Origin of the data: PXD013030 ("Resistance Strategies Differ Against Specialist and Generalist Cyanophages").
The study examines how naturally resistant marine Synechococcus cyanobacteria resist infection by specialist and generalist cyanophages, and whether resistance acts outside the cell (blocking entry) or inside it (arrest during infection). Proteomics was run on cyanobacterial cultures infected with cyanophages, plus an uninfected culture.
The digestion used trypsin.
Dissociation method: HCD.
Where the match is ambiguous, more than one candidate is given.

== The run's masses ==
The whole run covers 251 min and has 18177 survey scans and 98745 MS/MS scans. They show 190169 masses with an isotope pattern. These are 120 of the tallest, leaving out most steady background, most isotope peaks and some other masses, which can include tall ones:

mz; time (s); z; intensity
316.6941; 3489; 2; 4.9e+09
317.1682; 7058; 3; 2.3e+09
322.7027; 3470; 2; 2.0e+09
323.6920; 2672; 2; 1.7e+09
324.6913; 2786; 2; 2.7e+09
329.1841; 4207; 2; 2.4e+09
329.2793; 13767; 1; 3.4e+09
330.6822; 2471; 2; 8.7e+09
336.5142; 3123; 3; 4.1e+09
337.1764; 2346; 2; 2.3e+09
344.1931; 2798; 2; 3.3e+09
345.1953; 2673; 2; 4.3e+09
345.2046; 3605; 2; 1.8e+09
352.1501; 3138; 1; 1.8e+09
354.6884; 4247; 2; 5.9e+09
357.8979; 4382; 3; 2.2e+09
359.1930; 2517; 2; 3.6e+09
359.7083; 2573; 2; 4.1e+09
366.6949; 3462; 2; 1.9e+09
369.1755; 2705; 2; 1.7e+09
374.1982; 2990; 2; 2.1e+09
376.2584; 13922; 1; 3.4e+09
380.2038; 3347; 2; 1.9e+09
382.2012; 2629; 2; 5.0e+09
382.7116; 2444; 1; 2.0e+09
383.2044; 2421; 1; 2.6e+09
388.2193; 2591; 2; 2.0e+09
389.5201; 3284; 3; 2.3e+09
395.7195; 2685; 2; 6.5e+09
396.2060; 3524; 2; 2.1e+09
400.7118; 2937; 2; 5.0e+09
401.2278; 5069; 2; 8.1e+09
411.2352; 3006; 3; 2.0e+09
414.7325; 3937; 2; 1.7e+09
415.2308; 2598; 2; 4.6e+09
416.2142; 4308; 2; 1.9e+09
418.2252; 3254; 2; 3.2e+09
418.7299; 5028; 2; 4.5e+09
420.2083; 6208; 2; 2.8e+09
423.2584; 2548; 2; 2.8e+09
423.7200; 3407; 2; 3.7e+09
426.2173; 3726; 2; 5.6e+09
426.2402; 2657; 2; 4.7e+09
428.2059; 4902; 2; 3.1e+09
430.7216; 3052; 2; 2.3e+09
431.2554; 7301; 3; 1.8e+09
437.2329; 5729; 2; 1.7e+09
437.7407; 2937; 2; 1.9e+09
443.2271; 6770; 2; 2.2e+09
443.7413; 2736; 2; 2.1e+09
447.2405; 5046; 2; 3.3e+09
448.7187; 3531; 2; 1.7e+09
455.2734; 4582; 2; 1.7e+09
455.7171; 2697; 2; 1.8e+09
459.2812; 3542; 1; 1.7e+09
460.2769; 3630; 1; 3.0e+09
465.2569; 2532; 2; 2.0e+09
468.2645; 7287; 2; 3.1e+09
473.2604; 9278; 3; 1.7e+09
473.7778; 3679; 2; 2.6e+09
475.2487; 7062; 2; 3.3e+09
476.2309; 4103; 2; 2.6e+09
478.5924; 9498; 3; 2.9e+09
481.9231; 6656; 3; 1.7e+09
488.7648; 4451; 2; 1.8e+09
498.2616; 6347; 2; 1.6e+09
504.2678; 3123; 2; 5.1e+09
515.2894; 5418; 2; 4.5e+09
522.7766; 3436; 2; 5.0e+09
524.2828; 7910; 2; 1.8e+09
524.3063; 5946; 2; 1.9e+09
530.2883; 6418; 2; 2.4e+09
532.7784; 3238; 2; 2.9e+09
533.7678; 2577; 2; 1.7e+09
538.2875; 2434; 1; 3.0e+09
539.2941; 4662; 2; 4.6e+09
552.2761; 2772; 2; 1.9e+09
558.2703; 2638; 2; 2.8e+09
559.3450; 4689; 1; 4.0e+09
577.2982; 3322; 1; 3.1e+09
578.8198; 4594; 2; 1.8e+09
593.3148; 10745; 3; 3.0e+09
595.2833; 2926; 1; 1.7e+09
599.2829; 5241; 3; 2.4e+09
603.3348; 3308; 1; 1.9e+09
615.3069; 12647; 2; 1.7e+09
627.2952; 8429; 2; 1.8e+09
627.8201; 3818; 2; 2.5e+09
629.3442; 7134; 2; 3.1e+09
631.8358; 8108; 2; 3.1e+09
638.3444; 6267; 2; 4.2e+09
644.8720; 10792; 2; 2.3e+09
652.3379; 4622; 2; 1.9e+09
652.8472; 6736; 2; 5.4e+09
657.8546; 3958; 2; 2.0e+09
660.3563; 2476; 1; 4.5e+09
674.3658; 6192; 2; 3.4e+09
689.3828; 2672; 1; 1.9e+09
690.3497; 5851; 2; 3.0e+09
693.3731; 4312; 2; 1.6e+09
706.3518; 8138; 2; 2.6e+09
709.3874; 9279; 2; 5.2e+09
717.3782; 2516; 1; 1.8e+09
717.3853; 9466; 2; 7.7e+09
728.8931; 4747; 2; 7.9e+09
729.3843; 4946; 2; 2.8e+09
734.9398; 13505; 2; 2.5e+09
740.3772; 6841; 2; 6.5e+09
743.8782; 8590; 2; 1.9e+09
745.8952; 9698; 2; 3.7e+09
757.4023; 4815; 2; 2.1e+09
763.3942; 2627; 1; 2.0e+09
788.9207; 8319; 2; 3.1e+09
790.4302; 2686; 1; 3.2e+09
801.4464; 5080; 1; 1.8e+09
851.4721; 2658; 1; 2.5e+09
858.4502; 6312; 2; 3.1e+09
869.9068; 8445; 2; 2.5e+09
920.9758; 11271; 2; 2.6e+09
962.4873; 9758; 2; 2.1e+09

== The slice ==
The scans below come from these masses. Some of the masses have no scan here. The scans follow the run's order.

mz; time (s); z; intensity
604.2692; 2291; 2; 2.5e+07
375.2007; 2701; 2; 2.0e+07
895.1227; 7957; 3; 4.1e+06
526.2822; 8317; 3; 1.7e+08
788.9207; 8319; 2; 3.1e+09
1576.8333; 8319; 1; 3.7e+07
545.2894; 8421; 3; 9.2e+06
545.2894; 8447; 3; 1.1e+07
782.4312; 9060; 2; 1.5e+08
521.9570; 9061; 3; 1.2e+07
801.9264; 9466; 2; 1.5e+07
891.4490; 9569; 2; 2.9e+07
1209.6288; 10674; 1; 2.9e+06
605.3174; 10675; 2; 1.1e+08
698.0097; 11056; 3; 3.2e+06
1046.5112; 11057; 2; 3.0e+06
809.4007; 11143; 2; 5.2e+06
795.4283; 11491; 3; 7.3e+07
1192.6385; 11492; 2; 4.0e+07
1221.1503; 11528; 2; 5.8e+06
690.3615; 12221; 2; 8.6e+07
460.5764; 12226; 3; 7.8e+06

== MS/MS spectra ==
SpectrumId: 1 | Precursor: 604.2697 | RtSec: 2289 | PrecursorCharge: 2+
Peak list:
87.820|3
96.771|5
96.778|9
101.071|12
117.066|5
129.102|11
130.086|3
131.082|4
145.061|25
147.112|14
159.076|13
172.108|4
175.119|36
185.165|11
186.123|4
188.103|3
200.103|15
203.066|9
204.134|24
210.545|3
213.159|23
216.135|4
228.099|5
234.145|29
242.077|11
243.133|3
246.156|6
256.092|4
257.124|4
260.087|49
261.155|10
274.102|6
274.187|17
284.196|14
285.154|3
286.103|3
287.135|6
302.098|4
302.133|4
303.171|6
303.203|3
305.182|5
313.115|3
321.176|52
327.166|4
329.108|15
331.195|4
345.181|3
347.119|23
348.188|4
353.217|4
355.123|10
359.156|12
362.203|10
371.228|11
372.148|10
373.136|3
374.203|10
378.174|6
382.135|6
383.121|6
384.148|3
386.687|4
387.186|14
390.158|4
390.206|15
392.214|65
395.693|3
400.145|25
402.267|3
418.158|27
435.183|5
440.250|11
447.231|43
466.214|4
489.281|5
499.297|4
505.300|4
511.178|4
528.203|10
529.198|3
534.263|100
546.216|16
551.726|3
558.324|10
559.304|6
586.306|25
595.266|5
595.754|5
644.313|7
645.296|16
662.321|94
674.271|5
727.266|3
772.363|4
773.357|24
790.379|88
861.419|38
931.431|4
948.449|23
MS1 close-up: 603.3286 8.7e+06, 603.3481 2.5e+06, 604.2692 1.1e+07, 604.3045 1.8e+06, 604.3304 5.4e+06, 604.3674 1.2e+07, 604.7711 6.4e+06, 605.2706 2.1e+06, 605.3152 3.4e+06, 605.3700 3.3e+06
Interpreted peaks: y1 = 175.119, y3 = 390.206, y4 = 447.231, y5 = 534.263, y6 = 662.321, y7 = 790.379, y7++ = 395.693, y8 = 861.419, y9 = 948.449, b2 = 145.061, b3 = 260.087, b4 = 347.119, b5 = 418.158, b6 = 546.216, b7 = 674.271, y6-H2O = 644.313, y6-NH3 = 645.296, y7-H2O = 772.363, y7-NH3 = 773.357, y7-H2O++ = 386.687, y9-NH3 = 931.431, y9-NH3++ = 466.214, b3-H2O = 242.077, b4-H2O = 329.108, b5-H2O = 400.145, b6-H2O = 528.203, a2 = 117.066, a5 = 390.158, parent-H2O++ = 595.266, parent-NH3++ = 595.754, int(SA-CO) = 131.082, int(SA) = 159.076, int(AQ-CO) = 172.108, int(AQ) = 200.103, int(DS) = 203.066, int(DSA-H2O) = 256.092, int(QQ) = 257.124, int(DSA) = 274.102, int(SAQ) = 287.135, imm. Q = 101.071
Best hit: SGDSAQQSGSQR
How sure: near certain
Not ruled out: none found

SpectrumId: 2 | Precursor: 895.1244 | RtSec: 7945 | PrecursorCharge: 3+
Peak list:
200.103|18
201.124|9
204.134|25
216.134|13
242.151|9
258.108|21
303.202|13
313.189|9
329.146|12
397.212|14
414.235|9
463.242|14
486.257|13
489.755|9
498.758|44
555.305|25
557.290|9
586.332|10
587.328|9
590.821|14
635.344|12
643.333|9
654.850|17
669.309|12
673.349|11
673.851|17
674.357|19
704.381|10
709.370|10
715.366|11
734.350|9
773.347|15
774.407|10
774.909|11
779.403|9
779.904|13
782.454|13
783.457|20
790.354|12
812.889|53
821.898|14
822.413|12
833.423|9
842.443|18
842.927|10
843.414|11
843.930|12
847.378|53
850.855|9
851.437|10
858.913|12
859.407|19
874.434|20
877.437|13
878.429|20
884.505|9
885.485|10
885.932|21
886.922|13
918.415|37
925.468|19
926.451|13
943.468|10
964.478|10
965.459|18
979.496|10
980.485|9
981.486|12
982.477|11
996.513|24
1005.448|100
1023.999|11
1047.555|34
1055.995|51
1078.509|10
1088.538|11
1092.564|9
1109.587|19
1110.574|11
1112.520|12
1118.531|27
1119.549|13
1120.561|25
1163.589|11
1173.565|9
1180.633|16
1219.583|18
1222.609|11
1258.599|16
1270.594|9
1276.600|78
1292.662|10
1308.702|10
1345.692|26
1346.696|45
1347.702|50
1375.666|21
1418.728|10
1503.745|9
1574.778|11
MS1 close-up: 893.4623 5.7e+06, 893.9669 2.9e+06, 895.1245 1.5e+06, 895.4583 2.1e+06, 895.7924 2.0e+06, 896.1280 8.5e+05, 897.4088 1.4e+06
Interpreted peaks: y2 = 204.134, y3 = 303.202, y7 = 790.354, y8 = 847.378, y9 = 918.415, y10 = 1005.448, y11 = 1118.531, y12 = 1219.583, y13 = 1276.600, y14 = 1375.666, y15 = 1503.745, y16 = 1574.778, y20++ = 980.485, b2 = 200.103, b9 = 925.468, b9++ = 463.242, b10 = 996.513, b10++ = 498.758, b11 = 1109.587, b11++ = 555.305, b12 = 1180.633, b12++ = 590.821, b13 = 1308.702, b13++ = 654.850, b14++ = 704.381, y4-H2O = 414.235, y13-H2O = 1258.599, b8-H2O++ = 397.212, b10-NH3 = 979.496, b10-H2O++ = 489.755, b11-NH3 = 1092.564, b12-NH3 = 1163.589, b16-H2O++ = 774.407, b16-NH3++ = 774.909, int(IS) = 201.124, int(IAQ) = 313.189
Best hit: QAKPIADSNAIAQVGTISAGNDEEVGK
How sure: near certain
Not ruled out: none found

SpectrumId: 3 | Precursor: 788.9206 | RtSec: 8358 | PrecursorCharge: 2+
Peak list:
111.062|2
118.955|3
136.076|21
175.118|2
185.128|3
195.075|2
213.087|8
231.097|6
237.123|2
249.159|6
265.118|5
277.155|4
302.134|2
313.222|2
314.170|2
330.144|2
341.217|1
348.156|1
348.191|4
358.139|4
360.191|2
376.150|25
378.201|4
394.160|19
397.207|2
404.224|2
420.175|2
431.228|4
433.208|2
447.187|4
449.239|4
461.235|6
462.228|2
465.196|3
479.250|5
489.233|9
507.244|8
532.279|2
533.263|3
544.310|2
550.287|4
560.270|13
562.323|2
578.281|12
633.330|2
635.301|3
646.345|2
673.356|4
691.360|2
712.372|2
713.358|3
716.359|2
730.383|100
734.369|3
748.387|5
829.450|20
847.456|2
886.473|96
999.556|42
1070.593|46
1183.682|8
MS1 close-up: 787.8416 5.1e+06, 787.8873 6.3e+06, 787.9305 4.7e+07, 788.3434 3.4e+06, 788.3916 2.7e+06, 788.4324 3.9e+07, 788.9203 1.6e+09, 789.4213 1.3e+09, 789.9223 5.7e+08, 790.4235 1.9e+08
Interpreted peaks: y1 = 175.118, y4 = 404.224, y5 = 532.279, y6 = 633.330, y7 = 730.383, y8 = 829.450, y9 = 886.473, y10 = 999.556, y11 = 1070.593, y12 = 1183.682, b2 = 231.097, b3 = 394.160, b4 = 507.244, b5 = 578.281, b6 = 691.360, b7 = 748.387, b8 = 847.456, y7-H2O = 712.372, y7-NH3 = 713.358, b2-H2O = 213.087, b3-H2O = 376.150, b4-H2O = 489.233, b5-H2O = 560.270, b6-H2O = 673.356, a4 = 479.250, a5 = 550.287, int(IA) = 185.128, int(TY-CO) = 237.123, int(YI-CO) = 249.159, int(TY) = 265.118, int(YI) = 277.155, int(ALGV) = 341.217, int(YIA) = 348.191, int(TYI-H2O) = 360.191, int(TYI) = 378.201, int(TYIA) = 449.239, imm. Y = 136.076
Best hit: ETYIALGVPTQSAAR
How sure: near certain
Not ruled out: none found

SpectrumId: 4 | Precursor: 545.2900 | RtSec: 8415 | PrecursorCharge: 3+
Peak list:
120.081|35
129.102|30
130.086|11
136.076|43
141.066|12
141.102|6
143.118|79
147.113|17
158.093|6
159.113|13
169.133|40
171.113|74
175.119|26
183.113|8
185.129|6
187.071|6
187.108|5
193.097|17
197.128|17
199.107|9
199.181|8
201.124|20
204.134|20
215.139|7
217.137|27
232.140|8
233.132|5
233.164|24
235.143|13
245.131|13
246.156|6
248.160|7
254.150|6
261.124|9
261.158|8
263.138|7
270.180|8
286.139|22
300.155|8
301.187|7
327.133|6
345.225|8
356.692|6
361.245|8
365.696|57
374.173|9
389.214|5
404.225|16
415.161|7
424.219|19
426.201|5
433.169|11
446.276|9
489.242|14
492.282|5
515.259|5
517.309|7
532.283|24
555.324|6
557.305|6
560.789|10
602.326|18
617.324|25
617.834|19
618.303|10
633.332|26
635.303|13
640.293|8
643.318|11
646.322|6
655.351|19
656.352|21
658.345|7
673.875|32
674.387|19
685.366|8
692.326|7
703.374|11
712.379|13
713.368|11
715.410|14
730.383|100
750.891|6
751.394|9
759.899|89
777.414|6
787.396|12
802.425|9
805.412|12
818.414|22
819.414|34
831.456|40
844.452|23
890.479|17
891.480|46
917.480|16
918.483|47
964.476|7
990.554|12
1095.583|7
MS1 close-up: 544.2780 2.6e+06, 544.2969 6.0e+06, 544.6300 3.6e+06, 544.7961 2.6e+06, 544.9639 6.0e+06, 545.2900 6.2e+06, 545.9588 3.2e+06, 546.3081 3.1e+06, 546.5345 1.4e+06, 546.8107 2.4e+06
Compared with scan 3, the neutral mass is about 57.02 Da heavier. Recurring here: scan 3's y1, y4, y5, y6 and y7. Moved by the same mass: that scan's b5 to 635.303, b7 to 805.412.
Interpreted peaks: y1 = 175.119, y2 = 246.156, y4 = 404.225, y5 = 532.283, y6 = 633.332, y7 = 730.383, y7++ = 365.696, y13++ = 673.875, b1 = 187.071, b5 = 635.303, b7 = 805.412, y1-NH3 = 158.093, y5-NH3 = 515.259, y7-H2O = 712.379, y7-H2O++ = 356.692, b3-H2O = 433.169, b7-H2O = 787.396, a7 = 777.414, int(GVP) = 254.150, int(LGV) = 270.180, imm. Y = 136.076
Best hit: [Carbamidomethyl]-ETYIALGVPTQSAAR
How sure: likely
Not ruled out: E[Carbamidomethyl]TYIALGVPTQSAAR [long shot]
Positional isomers that this scan does not fully resolve.

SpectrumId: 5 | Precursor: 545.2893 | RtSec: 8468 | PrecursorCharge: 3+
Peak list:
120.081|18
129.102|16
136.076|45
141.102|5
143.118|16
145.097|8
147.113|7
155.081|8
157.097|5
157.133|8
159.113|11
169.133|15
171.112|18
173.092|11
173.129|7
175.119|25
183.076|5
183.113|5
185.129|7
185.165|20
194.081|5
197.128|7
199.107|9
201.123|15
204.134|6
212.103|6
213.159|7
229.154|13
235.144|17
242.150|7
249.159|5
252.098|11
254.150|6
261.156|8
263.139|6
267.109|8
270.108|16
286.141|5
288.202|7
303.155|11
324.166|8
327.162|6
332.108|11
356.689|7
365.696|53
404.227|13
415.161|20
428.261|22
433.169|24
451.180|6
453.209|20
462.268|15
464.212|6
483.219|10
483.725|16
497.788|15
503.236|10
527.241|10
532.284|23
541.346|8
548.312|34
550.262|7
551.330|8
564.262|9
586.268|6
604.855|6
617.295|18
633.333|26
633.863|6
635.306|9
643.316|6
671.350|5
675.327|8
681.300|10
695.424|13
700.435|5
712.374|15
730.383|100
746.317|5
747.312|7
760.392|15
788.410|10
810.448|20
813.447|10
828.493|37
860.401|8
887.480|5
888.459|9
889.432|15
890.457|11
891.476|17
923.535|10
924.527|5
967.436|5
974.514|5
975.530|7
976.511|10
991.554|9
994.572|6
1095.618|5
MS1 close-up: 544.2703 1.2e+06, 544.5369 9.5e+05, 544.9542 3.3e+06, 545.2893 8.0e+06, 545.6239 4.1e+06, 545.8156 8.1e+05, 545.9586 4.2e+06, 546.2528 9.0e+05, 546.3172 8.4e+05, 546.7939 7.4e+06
Compared with scan 3, this peptide measures about 57.02 Da heavier. Shared peaks include scan 3's y1, y4, y5, y6 and y7. Shifted by that mass: scan 3's b3 to 451.180, b4 to 564.262, b5 to 635.306.
Interpreted peaks: y1 = 175.119, y4 = 404.227, y5 = 532.284, y6 = 633.333, y7 = 730.383, y7++ = 365.696, b3 = 451.180, b4 = 564.262, b5 = 635.306, y7-H2O = 712.374, y7-H2O++ = 356.689, b2-H2O = 270.108, b3-H2O = 433.169, b5-H2O = 617.295, int(ALG) = 242.150, int(GVP) = 254.150, imm. Y = 136.076
Best hit: [Carbamidomethyl]-ETYIALGVPTQSAAR
How sure: likely
Not ruled out: none found

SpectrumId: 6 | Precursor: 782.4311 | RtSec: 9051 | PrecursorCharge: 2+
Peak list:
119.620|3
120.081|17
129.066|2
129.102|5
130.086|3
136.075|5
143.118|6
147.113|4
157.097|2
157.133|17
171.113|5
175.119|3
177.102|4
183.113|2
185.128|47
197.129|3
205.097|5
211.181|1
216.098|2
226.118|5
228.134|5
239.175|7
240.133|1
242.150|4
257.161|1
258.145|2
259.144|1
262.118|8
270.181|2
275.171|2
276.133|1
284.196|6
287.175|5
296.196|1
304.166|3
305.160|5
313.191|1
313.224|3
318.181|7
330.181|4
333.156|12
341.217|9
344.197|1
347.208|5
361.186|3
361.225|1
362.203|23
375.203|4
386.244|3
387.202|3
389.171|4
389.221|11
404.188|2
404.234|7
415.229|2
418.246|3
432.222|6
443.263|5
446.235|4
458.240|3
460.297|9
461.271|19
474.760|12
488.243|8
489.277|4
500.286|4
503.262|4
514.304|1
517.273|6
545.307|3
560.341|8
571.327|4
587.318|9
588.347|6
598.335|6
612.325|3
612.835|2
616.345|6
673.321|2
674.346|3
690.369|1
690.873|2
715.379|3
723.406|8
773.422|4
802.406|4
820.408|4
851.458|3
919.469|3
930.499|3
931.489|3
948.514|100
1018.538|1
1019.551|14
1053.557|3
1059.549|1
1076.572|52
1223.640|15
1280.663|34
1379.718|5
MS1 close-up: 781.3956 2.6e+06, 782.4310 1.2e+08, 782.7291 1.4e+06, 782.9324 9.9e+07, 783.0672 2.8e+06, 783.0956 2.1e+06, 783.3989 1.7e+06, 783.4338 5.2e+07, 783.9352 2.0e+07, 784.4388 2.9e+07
Interpreted peaks: y1 = 147.113, y2 = 275.171, y3 = 362.203, y4 = 461.271, y5 = 560.341, y6 = 723.406, y7 = 851.458, y8 = 948.514, y8++ = 474.760, y9 = 1019.551, y10 = 1076.572, y11 = 1223.640, y11++ = 612.325, y12 = 1280.663, y13 = 1379.718, y13++ = 690.369, b2 = 185.128, b3 = 284.196, b4 = 341.217, b6 = 545.307, b7 = 616.345, y1-H2O = 129.102, y1-NH3 = 130.086, y2-H2O = 257.161, y2-NH3 = 258.145, y4-H2O = 443.263, y8-H2O = 930.499, y8-NH3 = 931.489, y10-NH3 = 1059.549, b7-H2O = 598.335, a2 = 157.133, a4 = 313.224, a7 = 588.347, parent-H2O++ = 773.422, int(GA) = 129.066, int(AV-CO) = 143.118, int(VG) = 157.097, int(AV) = 171.113, int(GF-CO) = 177.102, int(GF) = 205.097, int(SQ) = 216.098, int(PQ) = 226.118, int(AVG) = 228.134, int(GFG) = 262.118, int(FGA) = 276.133, int(VGF) = 304.166, int(GFGA) = 333.156, int(VGFG) = 361.186, int(AVGF) = 375.203, int(PQYVV) = 587.318, int(PQYVVS) = 674.346, imm. F = 120.081, imm. Y = 136.075
Best hit: LAVGFGAPQYVVSQK
How sure: near certain
Not ruled out: none found

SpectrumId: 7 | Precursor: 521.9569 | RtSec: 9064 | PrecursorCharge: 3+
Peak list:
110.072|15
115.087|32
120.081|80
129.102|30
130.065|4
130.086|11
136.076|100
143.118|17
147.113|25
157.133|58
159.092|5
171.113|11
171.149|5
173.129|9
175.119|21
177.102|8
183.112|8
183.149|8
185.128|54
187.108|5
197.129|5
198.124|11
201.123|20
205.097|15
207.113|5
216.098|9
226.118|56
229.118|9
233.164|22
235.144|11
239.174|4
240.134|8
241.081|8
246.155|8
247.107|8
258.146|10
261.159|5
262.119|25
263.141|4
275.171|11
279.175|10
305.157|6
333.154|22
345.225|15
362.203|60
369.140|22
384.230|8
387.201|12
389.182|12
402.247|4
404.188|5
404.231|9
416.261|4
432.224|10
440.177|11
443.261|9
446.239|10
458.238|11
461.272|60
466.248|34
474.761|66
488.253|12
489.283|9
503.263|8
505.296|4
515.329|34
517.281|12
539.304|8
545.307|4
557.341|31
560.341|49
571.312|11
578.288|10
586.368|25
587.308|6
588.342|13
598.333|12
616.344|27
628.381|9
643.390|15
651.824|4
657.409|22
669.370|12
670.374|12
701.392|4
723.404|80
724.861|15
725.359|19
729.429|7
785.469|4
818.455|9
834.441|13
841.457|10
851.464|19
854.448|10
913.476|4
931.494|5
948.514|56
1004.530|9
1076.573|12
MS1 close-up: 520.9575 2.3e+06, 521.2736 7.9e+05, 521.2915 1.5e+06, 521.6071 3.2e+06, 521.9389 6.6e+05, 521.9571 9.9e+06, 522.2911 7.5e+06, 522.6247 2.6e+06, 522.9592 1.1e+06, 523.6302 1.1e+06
Same neutral mass as scan 6, in a different charge state and at about the same time. Recurring here: that scan's y3, y4, y5, y6, y7, y8, y8++ and y10.
Interpreted peaks: y1 = 147.113, y2 = 275.171, y3 = 362.203, y4 = 461.272, y5 = 560.341, y6 = 723.404, y7 = 851.464, y8 = 948.514, y8++ = 474.761, y10 = 1076.573, b2 = 185.128, b6 = 545.307, b7 = 616.344, b9 = 841.457, y1-H2O = 129.102, y1-NH3 = 130.086, y2-NH3 = 258.146, y4-H2O = 443.261, y7-NH3 = 834.441, y8-NH3 = 931.494, y8-NH3++ = 466.248, b7-H2O = 598.333, a2 = 157.133, int(AV-CO) = 143.118, int(AV) = 171.113, int(GF-CO) = 177.102, int(VS) = 187.108, int(PQ-CO) = 198.124, int(GF) = 205.097, int(SQ) = 216.098, int(PQ) = 226.118, int(YV-CO) = 235.144, int(GFG) = 262.119, int(YV) = 263.141, int(GFGA) = 333.154, int(PQY) = 389.182, int(PQYV) = 488.253, imm. F = 120.081, imm. Y = 136.076
Best hit: LAVGFGAPQYVVSQK
How sure: near certain
Not ruled out: none found

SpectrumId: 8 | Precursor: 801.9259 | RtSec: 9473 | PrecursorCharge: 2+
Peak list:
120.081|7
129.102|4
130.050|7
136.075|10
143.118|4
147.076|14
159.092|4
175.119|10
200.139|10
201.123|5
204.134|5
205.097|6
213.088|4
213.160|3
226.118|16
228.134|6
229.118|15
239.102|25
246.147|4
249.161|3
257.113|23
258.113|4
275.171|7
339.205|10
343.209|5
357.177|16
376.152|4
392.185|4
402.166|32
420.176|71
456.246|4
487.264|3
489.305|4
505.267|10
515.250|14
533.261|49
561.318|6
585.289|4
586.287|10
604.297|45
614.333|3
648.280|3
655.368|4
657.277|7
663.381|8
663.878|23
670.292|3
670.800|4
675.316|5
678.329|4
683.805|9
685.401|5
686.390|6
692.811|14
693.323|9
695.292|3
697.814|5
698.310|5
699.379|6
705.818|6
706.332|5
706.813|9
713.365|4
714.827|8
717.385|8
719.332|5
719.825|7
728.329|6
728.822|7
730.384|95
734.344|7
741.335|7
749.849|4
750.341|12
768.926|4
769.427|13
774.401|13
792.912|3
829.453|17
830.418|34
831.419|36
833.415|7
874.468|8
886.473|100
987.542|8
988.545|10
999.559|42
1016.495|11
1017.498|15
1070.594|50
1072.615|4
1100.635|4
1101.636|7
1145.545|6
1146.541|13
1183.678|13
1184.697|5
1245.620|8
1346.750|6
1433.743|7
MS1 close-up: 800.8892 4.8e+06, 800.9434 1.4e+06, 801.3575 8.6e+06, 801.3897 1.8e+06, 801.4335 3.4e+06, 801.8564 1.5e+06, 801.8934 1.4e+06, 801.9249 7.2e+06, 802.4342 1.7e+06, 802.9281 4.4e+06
Against scan 3, the neutral mass is about 26.01 Da heavier. Shared peaks include that scan's y1, y7, y8, y9, y10, y11 and y12. Moved by the same mass: that scan's b2 to 257.113, b3 to 420.176, b4 to 533.261, b5 to 604.297, b6 to 717.385.
Interpreted peaks: y1 = 175.119, y7 = 730.384, y8 = 829.453, y9 = 886.473, y10 = 999.559, y11 = 1070.594, y12 = 1183.678, y13 = 1346.750, b2 = 257.113, b3 = 420.176, b4 = 533.261, b5 = 604.297, b6 = 717.385, b7 = 774.401, b2-H2O = 239.102, b3-H2O = 402.166, b4-H2O = 515.250, b5-H2O = 586.287, a2 = 229.118, a3 = 392.185, a4 = 505.267, imm. Y = 136.075
Best hit: [Delta:H(2)C(2)]-ETYIALGVPTQSAAR
How sure: very likely
Not ruled out: none found

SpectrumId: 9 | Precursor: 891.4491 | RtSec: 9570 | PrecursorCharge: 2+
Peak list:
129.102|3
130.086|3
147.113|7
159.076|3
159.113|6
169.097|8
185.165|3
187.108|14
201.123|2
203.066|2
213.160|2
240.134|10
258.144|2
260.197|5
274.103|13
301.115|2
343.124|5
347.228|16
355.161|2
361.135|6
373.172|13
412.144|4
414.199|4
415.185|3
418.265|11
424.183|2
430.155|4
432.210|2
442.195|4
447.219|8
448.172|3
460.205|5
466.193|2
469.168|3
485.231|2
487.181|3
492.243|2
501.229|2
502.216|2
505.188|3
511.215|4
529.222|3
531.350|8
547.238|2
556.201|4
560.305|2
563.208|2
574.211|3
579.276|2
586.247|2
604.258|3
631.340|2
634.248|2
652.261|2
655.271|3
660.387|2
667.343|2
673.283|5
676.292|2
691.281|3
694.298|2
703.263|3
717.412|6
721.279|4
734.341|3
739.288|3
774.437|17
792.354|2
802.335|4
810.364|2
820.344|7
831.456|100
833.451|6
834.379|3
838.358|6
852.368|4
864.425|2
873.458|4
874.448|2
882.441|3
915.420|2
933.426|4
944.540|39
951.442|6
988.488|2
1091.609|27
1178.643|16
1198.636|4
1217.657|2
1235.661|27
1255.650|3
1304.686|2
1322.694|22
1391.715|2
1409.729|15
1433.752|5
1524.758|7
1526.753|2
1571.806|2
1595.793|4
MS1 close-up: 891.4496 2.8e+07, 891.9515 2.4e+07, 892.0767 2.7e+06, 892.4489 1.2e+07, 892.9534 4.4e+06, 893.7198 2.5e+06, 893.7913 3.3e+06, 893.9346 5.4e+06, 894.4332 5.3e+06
Interpreted peaks: y1 = 147.113, y2 = 260.197, y3 = 347.228, y4 = 418.265, y5 = 531.350, y6 = 660.387, y7 = 717.412, y8 = 774.437, y9 = 831.456, y10 = 944.540, y11 = 1091.609, y12 = 1178.643, y13 = 1235.661, y14 = 1322.694, y15 = 1409.729, y16 = 1524.758, y17 = 1595.793, b2 = 187.108, b3 = 258.144, b4 = 373.172, b5 = 460.205, b6 = 547.238, b7 = 604.258, b9 = 838.358, b10 = 951.442, y1-H2O = 129.102, y1-NH3 = 130.086, y13-H2O = 1217.657, y14-H2O = 1304.686, y15-H2O = 1391.715, b2-H2O = 169.097, b3-H2O = 240.134, b4-H2O = 355.161, b5-H2O = 442.195, b6-H2O = 529.222, b7-H2O = 586.247, b8-H2O = 673.283, b9-H2O = 820.344, b10-H2O = 933.426, a2 = 159.113, a5 = 432.210, a9 = 810.364, parent-H2O++ = 882.441, int(SA) = 159.076, int(SL) = 201.123, int(DS) = 203.066, int(SAD) = 274.103, int(GGGE) = 301.115, int(SADS) = 361.135
Best hit: VSADSSGSFIGGGELASLK
How sure: near certain
Not ruled out: none found

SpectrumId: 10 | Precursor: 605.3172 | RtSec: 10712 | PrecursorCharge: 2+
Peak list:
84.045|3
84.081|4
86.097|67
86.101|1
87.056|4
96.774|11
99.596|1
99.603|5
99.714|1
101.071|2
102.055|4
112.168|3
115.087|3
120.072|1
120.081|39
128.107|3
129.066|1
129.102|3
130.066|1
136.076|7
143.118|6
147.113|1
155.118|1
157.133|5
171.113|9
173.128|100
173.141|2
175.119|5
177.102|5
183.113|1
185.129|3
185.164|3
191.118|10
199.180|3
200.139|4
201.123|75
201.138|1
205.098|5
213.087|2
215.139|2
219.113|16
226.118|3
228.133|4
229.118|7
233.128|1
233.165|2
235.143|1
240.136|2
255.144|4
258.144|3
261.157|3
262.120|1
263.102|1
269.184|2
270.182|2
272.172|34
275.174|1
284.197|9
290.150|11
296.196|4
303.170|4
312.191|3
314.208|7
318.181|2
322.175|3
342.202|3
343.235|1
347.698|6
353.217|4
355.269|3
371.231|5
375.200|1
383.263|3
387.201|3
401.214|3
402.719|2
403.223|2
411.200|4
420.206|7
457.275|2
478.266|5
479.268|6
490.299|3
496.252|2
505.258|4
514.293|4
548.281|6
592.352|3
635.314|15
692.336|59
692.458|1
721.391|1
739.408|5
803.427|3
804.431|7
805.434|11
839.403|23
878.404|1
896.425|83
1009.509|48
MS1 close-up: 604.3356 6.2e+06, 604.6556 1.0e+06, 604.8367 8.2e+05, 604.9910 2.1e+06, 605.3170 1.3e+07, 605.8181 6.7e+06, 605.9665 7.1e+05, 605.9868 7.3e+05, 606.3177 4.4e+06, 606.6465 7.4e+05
Interpreted peaks: y1 = 175.119, y2 = 272.172, y3 = 401.214, y4 = 548.281, y5 = 635.314, y6 = 692.336, y7 = 839.403, y7++ = 420.206, y8 = 896.425, y9 = 1009.509, y9++ = 505.258, b2 = 201.123, b3 = 314.208, b4 = 371.231, y2-NH3 = 255.144, y7-H2O++ = 411.200, y9-H2O++ = 496.252, b2-H2O = 183.113, b3-H2O = 296.196, b4-H2O = 353.217, a2 = 173.128, a4 = 343.235, int(LG-CO) = 143.118, int(LG) = 171.113, int(GF-CO) = 177.102, int(GF) = 205.098, int(GFG) = 262.120, int(ILG) = 284.197, int(LGF) = 318.181, int(LGFG) = 375.200, imm. E-H2O = 84.045, imm. L/I = 86.097, imm. E = 102.055, imm. F = 120.081
Best hit: SILGFGSFEPR
How sure: near certain
Not ruled out: none found

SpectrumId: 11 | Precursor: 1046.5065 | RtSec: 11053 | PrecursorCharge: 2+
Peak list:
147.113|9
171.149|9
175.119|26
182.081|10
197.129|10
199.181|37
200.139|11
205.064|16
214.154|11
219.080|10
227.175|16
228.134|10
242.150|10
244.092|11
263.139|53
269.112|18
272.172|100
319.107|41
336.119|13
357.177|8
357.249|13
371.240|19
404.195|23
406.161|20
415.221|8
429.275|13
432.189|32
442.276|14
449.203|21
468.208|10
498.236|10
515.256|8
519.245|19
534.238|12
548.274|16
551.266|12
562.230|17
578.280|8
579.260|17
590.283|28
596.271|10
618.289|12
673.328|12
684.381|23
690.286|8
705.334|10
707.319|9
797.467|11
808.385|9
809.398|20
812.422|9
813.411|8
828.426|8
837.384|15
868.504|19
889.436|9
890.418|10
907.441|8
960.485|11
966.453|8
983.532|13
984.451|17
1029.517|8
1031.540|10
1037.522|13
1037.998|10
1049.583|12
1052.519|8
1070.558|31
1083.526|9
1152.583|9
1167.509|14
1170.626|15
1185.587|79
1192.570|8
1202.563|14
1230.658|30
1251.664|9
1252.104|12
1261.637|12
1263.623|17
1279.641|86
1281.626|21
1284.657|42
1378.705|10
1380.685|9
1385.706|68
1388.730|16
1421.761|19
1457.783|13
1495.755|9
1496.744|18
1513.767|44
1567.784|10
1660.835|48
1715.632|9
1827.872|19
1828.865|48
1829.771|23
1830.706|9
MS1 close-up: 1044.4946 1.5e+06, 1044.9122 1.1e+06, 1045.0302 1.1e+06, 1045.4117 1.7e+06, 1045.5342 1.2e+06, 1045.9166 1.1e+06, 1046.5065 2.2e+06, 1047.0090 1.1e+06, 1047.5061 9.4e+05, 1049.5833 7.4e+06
Interpreted peaks: y1 = 175.119, y2 = 272.172, y3 = 371.240, y4 = 442.276, y6 = 684.381, y7 = 797.467, y8 = 868.504, y9 = 983.532, y10 = 1070.558, y11 = 1185.587, y12 = 1284.657, y13 = 1385.706, y14 = 1513.767, y15 = 1660.835, b2 = 205.064, b3 = 319.107, b4 = 432.189, b5 = 579.260, b6 = 707.319, b8 = 907.441, y14-H2O = 1495.755, y14-NH3 = 1496.744, b5-NH3 = 562.230, b6-NH3 = 690.286, b8-H2O = 889.436, b8-NH3 = 890.418, a4 = 404.195, a5 = 551.266, parent-NH3++ = 1037.998, int(VP) = 197.129, int(NL-CO) = 200.139, int(NL) = 228.134
Best hit: GM[Oxidation]NLFQTVDSDALNQAVPR
How sure: near certain
Not ruled out: none found

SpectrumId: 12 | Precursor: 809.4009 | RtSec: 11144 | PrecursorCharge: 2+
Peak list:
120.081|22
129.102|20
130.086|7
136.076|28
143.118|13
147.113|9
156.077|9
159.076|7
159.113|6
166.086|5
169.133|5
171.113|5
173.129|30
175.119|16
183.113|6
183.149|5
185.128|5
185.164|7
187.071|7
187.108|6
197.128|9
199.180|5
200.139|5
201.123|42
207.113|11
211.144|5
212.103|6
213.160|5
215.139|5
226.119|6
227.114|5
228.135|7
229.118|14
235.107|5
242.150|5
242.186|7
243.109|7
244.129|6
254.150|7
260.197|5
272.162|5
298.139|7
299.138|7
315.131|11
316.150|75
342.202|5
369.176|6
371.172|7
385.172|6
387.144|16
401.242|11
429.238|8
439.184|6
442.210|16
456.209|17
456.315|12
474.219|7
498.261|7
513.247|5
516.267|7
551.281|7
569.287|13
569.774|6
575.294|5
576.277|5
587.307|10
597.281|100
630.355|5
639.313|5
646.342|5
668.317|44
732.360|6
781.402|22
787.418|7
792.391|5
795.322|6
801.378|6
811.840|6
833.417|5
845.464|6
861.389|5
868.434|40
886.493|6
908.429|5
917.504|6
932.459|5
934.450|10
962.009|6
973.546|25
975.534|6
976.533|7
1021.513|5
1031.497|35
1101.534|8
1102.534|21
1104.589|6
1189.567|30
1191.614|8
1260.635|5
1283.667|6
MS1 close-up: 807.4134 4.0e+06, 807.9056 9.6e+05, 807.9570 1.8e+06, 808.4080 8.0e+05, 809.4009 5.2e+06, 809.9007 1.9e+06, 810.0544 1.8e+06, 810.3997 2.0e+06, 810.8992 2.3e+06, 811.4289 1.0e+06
Interpreted peaks: y1 = 156.077, y2 = 227.114, y3 = 387.144, y5 = 597.281, y6 = 668.317, y7 = 781.402, y8 = 868.434, y9 = 1031.497, y10 = 1102.534, y11 = 1189.567, b2 = 201.123, b3 = 316.150, b4 = 429.238, b5 = 516.267, b6 = 587.307, b10 = 1021.513, b2-H2O = 183.113, b3-H2O = 298.139, b5-H2O = 498.261, b6-H2O = 569.287, b7-H2O = 732.360, a2 = 173.129, a4 = 401.242, int(SA) = 159.076, int(PL-CO) = 183.149, int(LA) = 185.128, int(AY-CO) = 207.113, int(PL) = 211.144, int(LD) = 229.118, int(AY) = 235.107, int(ISA-H2O) = 254.150, int(ISA) = 272.162, int(LDI) = 342.202, int(PLC[Carbamidomethyl]) = 371.172, int(APLC[Carbamidomethyl]) = 442.210, imm. Y = 136.076
Best hit: SLDISAYSLAPLC[Carbamidomethyl]AH
How sure: near certain
Not ruled out: none found

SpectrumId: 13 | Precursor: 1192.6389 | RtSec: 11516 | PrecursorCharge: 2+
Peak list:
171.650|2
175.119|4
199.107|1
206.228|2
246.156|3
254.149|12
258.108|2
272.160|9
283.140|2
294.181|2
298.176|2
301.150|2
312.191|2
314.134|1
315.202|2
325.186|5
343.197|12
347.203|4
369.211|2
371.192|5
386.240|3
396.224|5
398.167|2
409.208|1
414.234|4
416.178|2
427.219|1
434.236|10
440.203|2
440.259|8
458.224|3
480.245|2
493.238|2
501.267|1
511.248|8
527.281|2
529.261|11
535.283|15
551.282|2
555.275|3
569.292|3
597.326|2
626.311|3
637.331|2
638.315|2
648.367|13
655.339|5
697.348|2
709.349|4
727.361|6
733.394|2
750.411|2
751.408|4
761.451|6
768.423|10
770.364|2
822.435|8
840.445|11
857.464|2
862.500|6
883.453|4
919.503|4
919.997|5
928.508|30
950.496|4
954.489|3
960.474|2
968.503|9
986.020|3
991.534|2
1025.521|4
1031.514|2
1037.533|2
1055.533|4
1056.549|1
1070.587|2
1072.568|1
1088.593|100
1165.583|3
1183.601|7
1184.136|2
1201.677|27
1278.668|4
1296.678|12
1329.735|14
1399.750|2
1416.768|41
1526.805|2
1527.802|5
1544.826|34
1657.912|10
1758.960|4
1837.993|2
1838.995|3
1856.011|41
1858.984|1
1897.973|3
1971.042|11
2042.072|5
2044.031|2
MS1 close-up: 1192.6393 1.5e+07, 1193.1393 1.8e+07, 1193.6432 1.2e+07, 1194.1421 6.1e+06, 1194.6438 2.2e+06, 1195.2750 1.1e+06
Interpreted peaks: y1 = 175.119, y2 = 246.156, y3 = 347.203, y4 = 434.236, y5 = 535.283, y6 = 648.367, y7 = 761.451, y8 = 862.500, y9 = 991.534, y10 = 1088.593, y11 = 1201.677, y12 = 1329.735, y13 = 1416.768, y14 = 1544.826, y15 = 1657.912, y16 = 1758.960, y17 = 1856.011, y17++ = 928.508, y18 = 1971.042, y18++ = 986.020, y19 = 2042.072, b3 = 272.160, b4 = 343.197, b5 = 414.234, b6 = 529.261, b7 = 626.311, b8 = 727.361, b9 = 840.445, b10 = 968.503, b11 = 1055.533, b12 = 1183.601, b13 = 1296.678, y10-H2O = 1070.587, y13-NH3 = 1399.750, y14-H2O = 1526.805, y14-NH3 = 1527.802, y17-H2O = 1837.993, y17-NH3 = 1838.995, y17-H2O++ = 919.503, y17-NH3++ = 919.997, b3-H2O = 254.149, b4-H2O = 325.186, b5-H2O = 396.224, b6-H2O = 511.248, b8-H2O = 709.349, b9-H2O = 822.435, b10-H2O = 950.496, b11-H2O = 1037.533, b12-H2O = 1165.583, b13-H2O = 1278.668, a4 = 315.202, a5 = 386.240, a6 = 501.267, int(PT) = 199.107, int(AAD) = 258.108, int(PTL-H2O) = 294.181, int(PTL) = 312.191, int(DPT) = 314.134, int(IAAD) = 371.192, int(DPTL) = 427.219, int(PTLQS) = 527.281, int(PTLQSQ) = 655.339
Best hit: ASIAADPTLQSQLPETLLTSTAR
How sure: near certain
Not ruled out: none found

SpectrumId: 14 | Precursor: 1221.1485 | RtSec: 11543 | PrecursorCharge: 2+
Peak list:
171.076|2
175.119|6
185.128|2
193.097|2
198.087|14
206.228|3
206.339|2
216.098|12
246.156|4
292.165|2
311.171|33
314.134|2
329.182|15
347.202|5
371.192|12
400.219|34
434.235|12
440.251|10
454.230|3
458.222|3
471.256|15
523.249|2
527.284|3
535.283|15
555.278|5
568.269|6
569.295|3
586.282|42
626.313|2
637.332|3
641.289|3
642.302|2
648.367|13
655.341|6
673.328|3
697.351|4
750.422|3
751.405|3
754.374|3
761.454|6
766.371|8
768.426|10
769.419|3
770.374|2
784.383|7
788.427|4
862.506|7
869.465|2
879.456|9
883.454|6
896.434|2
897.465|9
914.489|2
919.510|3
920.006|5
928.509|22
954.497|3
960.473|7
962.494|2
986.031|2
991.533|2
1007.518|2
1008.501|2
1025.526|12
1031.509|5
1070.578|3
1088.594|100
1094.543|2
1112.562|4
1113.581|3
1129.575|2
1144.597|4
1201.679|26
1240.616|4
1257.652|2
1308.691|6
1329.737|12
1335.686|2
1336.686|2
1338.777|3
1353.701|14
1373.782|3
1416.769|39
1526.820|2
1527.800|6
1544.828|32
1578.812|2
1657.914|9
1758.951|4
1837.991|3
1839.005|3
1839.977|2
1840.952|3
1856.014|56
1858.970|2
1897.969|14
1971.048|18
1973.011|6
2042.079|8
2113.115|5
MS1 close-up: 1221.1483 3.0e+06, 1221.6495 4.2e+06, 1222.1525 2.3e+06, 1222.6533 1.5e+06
Compared with scan 13, the neutral mass is about 57.02 Da heavier. Recurring here: scan 13's y14, y15, y16, y17, y17++, y18, y18++ and y19. Shifted by that mass: scan 13's b3 to 329.182, b4 to 400.219, b5 to 471.256, b6 to 586.282, b8 to 784.383.
Interpreted peaks: y1 = 175.119, y2 = 246.156, y3 = 347.202, y4 = 434.235, y5 = 535.283, y6 = 648.367, y7 = 761.454, y8 = 862.506, y9 = 991.533, y10 = 1088.594, y11 = 1201.679, y12 = 1329.737, y13 = 1416.769, y14 = 1544.828, y15 = 1657.914, y16 = 1758.951, y17 = 1856.014, y17++ = 928.509, y18 = 1971.048, y18++ = 986.031, y19 = 2042.079, y20 = 2113.115, b2 = 216.098, b3 = 329.182, b4 = 400.219, b5 = 471.256, b6 = 586.282, b8 = 784.383, b9 = 897.465, b10 = 1025.526, b11 = 1112.562, b12 = 1240.616, b13 = 1353.701, y10-H2O = 1070.578, y14-H2O = 1526.820, y14-NH3 = 1527.800, y17-H2O = 1837.991, y17-H2O++ = 919.510, b2-H2O = 198.087, b3-H2O = 311.171, b6-H2O = 568.269, b8-H2O = 766.371, b9-H2O = 879.456, b10-H2O = 1007.518, b10-NH3 = 1008.501, b11-H2O = 1094.543, b13-H2O = 1335.686, int(IA) = 185.128, int(DPT) = 314.134, int(IAAD) = 371.192, int(PTLQ) = 440.251, int(PTLQS) = 527.284, int(PTLQSQ) = 655.341, y17-H2O++ isotope = 920.006, b13-H2O isotope = 1336.686, y17-H2O isotope = 1839.005
Best hit: [Carbamidomethyl]-ASIAADPTLQSQLPETLLTSTAR
How sure: toss-up
Not ruled out: none found

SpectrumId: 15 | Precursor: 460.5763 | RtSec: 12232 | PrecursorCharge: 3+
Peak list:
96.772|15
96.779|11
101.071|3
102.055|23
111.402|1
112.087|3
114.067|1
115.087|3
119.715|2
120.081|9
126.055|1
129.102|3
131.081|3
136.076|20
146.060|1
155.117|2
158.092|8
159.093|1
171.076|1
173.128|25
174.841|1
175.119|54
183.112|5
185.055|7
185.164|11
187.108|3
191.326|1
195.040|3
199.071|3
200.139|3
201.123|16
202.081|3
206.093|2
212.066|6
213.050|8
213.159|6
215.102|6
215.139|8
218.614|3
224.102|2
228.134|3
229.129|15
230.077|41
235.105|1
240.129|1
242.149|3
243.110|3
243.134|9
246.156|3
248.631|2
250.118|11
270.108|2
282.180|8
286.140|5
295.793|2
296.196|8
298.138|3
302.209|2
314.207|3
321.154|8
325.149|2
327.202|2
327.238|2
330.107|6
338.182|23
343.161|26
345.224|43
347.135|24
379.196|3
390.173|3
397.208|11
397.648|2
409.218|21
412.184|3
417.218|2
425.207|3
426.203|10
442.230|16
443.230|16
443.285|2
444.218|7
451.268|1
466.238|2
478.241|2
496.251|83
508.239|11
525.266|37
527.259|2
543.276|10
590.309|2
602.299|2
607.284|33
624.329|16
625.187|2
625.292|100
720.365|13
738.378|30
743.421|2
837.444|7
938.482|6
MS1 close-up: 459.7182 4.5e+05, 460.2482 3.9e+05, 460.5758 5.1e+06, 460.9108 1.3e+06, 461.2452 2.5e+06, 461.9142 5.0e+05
Interpreted peaks: y1 = 175.119, y2 = 338.182, y3 = 409.218, y4 = 496.251, y4++ = 248.631, y5 = 625.292, y6 = 738.378, y7 = 837.444, b2 = 230.077, b3 = 343.161, b4 = 442.230, b5 = 543.276, y1-NH3 = 158.092, y2-NH3 = 321.154, y4-H2O = 478.241, y5-H2O = 607.284, y6-H2O = 720.365, b2-H2O = 212.066, b2-NH3 = 213.050, b3-H2O = 325.149, b4-NH3 = 425.207, b5-H2O = 525.266, b6-H2O = 624.329, a2 = 202.081, int(VT-CO) = 173.128, int(VT-H2O) = 183.112, int(LV-CO) = 185.164, int(NL-CO) = 200.139, int(VT) = 201.123, int(LV) = 213.159, int(IE-CO) = 215.139, int(NL) = 228.134, int(AY) = 235.105, int(IE) = 243.134, int(LVT-H2O) = 296.196, int(LVT) = 314.207, int(NLV) = 327.202, imm. E = 102.055, imm. R-NH3 = 112.087, imm. Y = 136.076
Best hit: DNLVTVIESAYR
How sure: near certain
Not ruled out: none found

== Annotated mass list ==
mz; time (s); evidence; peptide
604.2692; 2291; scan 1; SGDSAQQSGSQR
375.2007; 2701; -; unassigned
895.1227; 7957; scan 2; QAKPIADSNAIAQVGTISAGNDEEVGK
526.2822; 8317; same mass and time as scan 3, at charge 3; ETYIALGVPTQSAAR
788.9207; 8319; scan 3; ETYIALGVPTQSAAR
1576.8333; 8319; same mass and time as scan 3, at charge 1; ETYIALGVPTQSAAR
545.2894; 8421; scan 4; [Carbamidomethyl]-ETYIALGVPTQSAAR (site uncertain)
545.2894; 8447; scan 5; [Carbamidomethyl]-ETYIALGVPTQSAAR (uncertain)
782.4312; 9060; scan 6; LAVGFGAPQYVVSQK
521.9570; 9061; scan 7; LAVGFGAPQYVVSQK
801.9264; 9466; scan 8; [Delta:H(2)C(2)]-ETYIALGVPTQSAAR
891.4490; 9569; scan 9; VSADSSGSFIGGGELASLK
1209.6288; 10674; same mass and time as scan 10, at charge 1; SILGFGSFEPR
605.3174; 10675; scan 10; SILGFGSFEPR
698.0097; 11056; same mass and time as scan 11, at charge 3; GM[Oxidation]NLFQTVDSDALNQAVPR
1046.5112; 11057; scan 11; GM[Oxidation]NLFQTVDSDALNQAVPR
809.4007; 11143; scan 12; SLDISAYSLAPLC[Carbamidomethyl]AH
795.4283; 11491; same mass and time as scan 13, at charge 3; ASIAADPTLQSQLPETLLTSTAR
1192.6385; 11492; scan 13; ASIAADPTLQSQLPETLLTSTAR
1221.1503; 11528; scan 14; [Carbamidomethyl]-ASIAADPTLQSQLPETLLTSTAR (uncertain)
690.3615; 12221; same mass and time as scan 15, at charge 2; DNLVTVIESAYR
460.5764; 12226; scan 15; DNLVTVIESAYR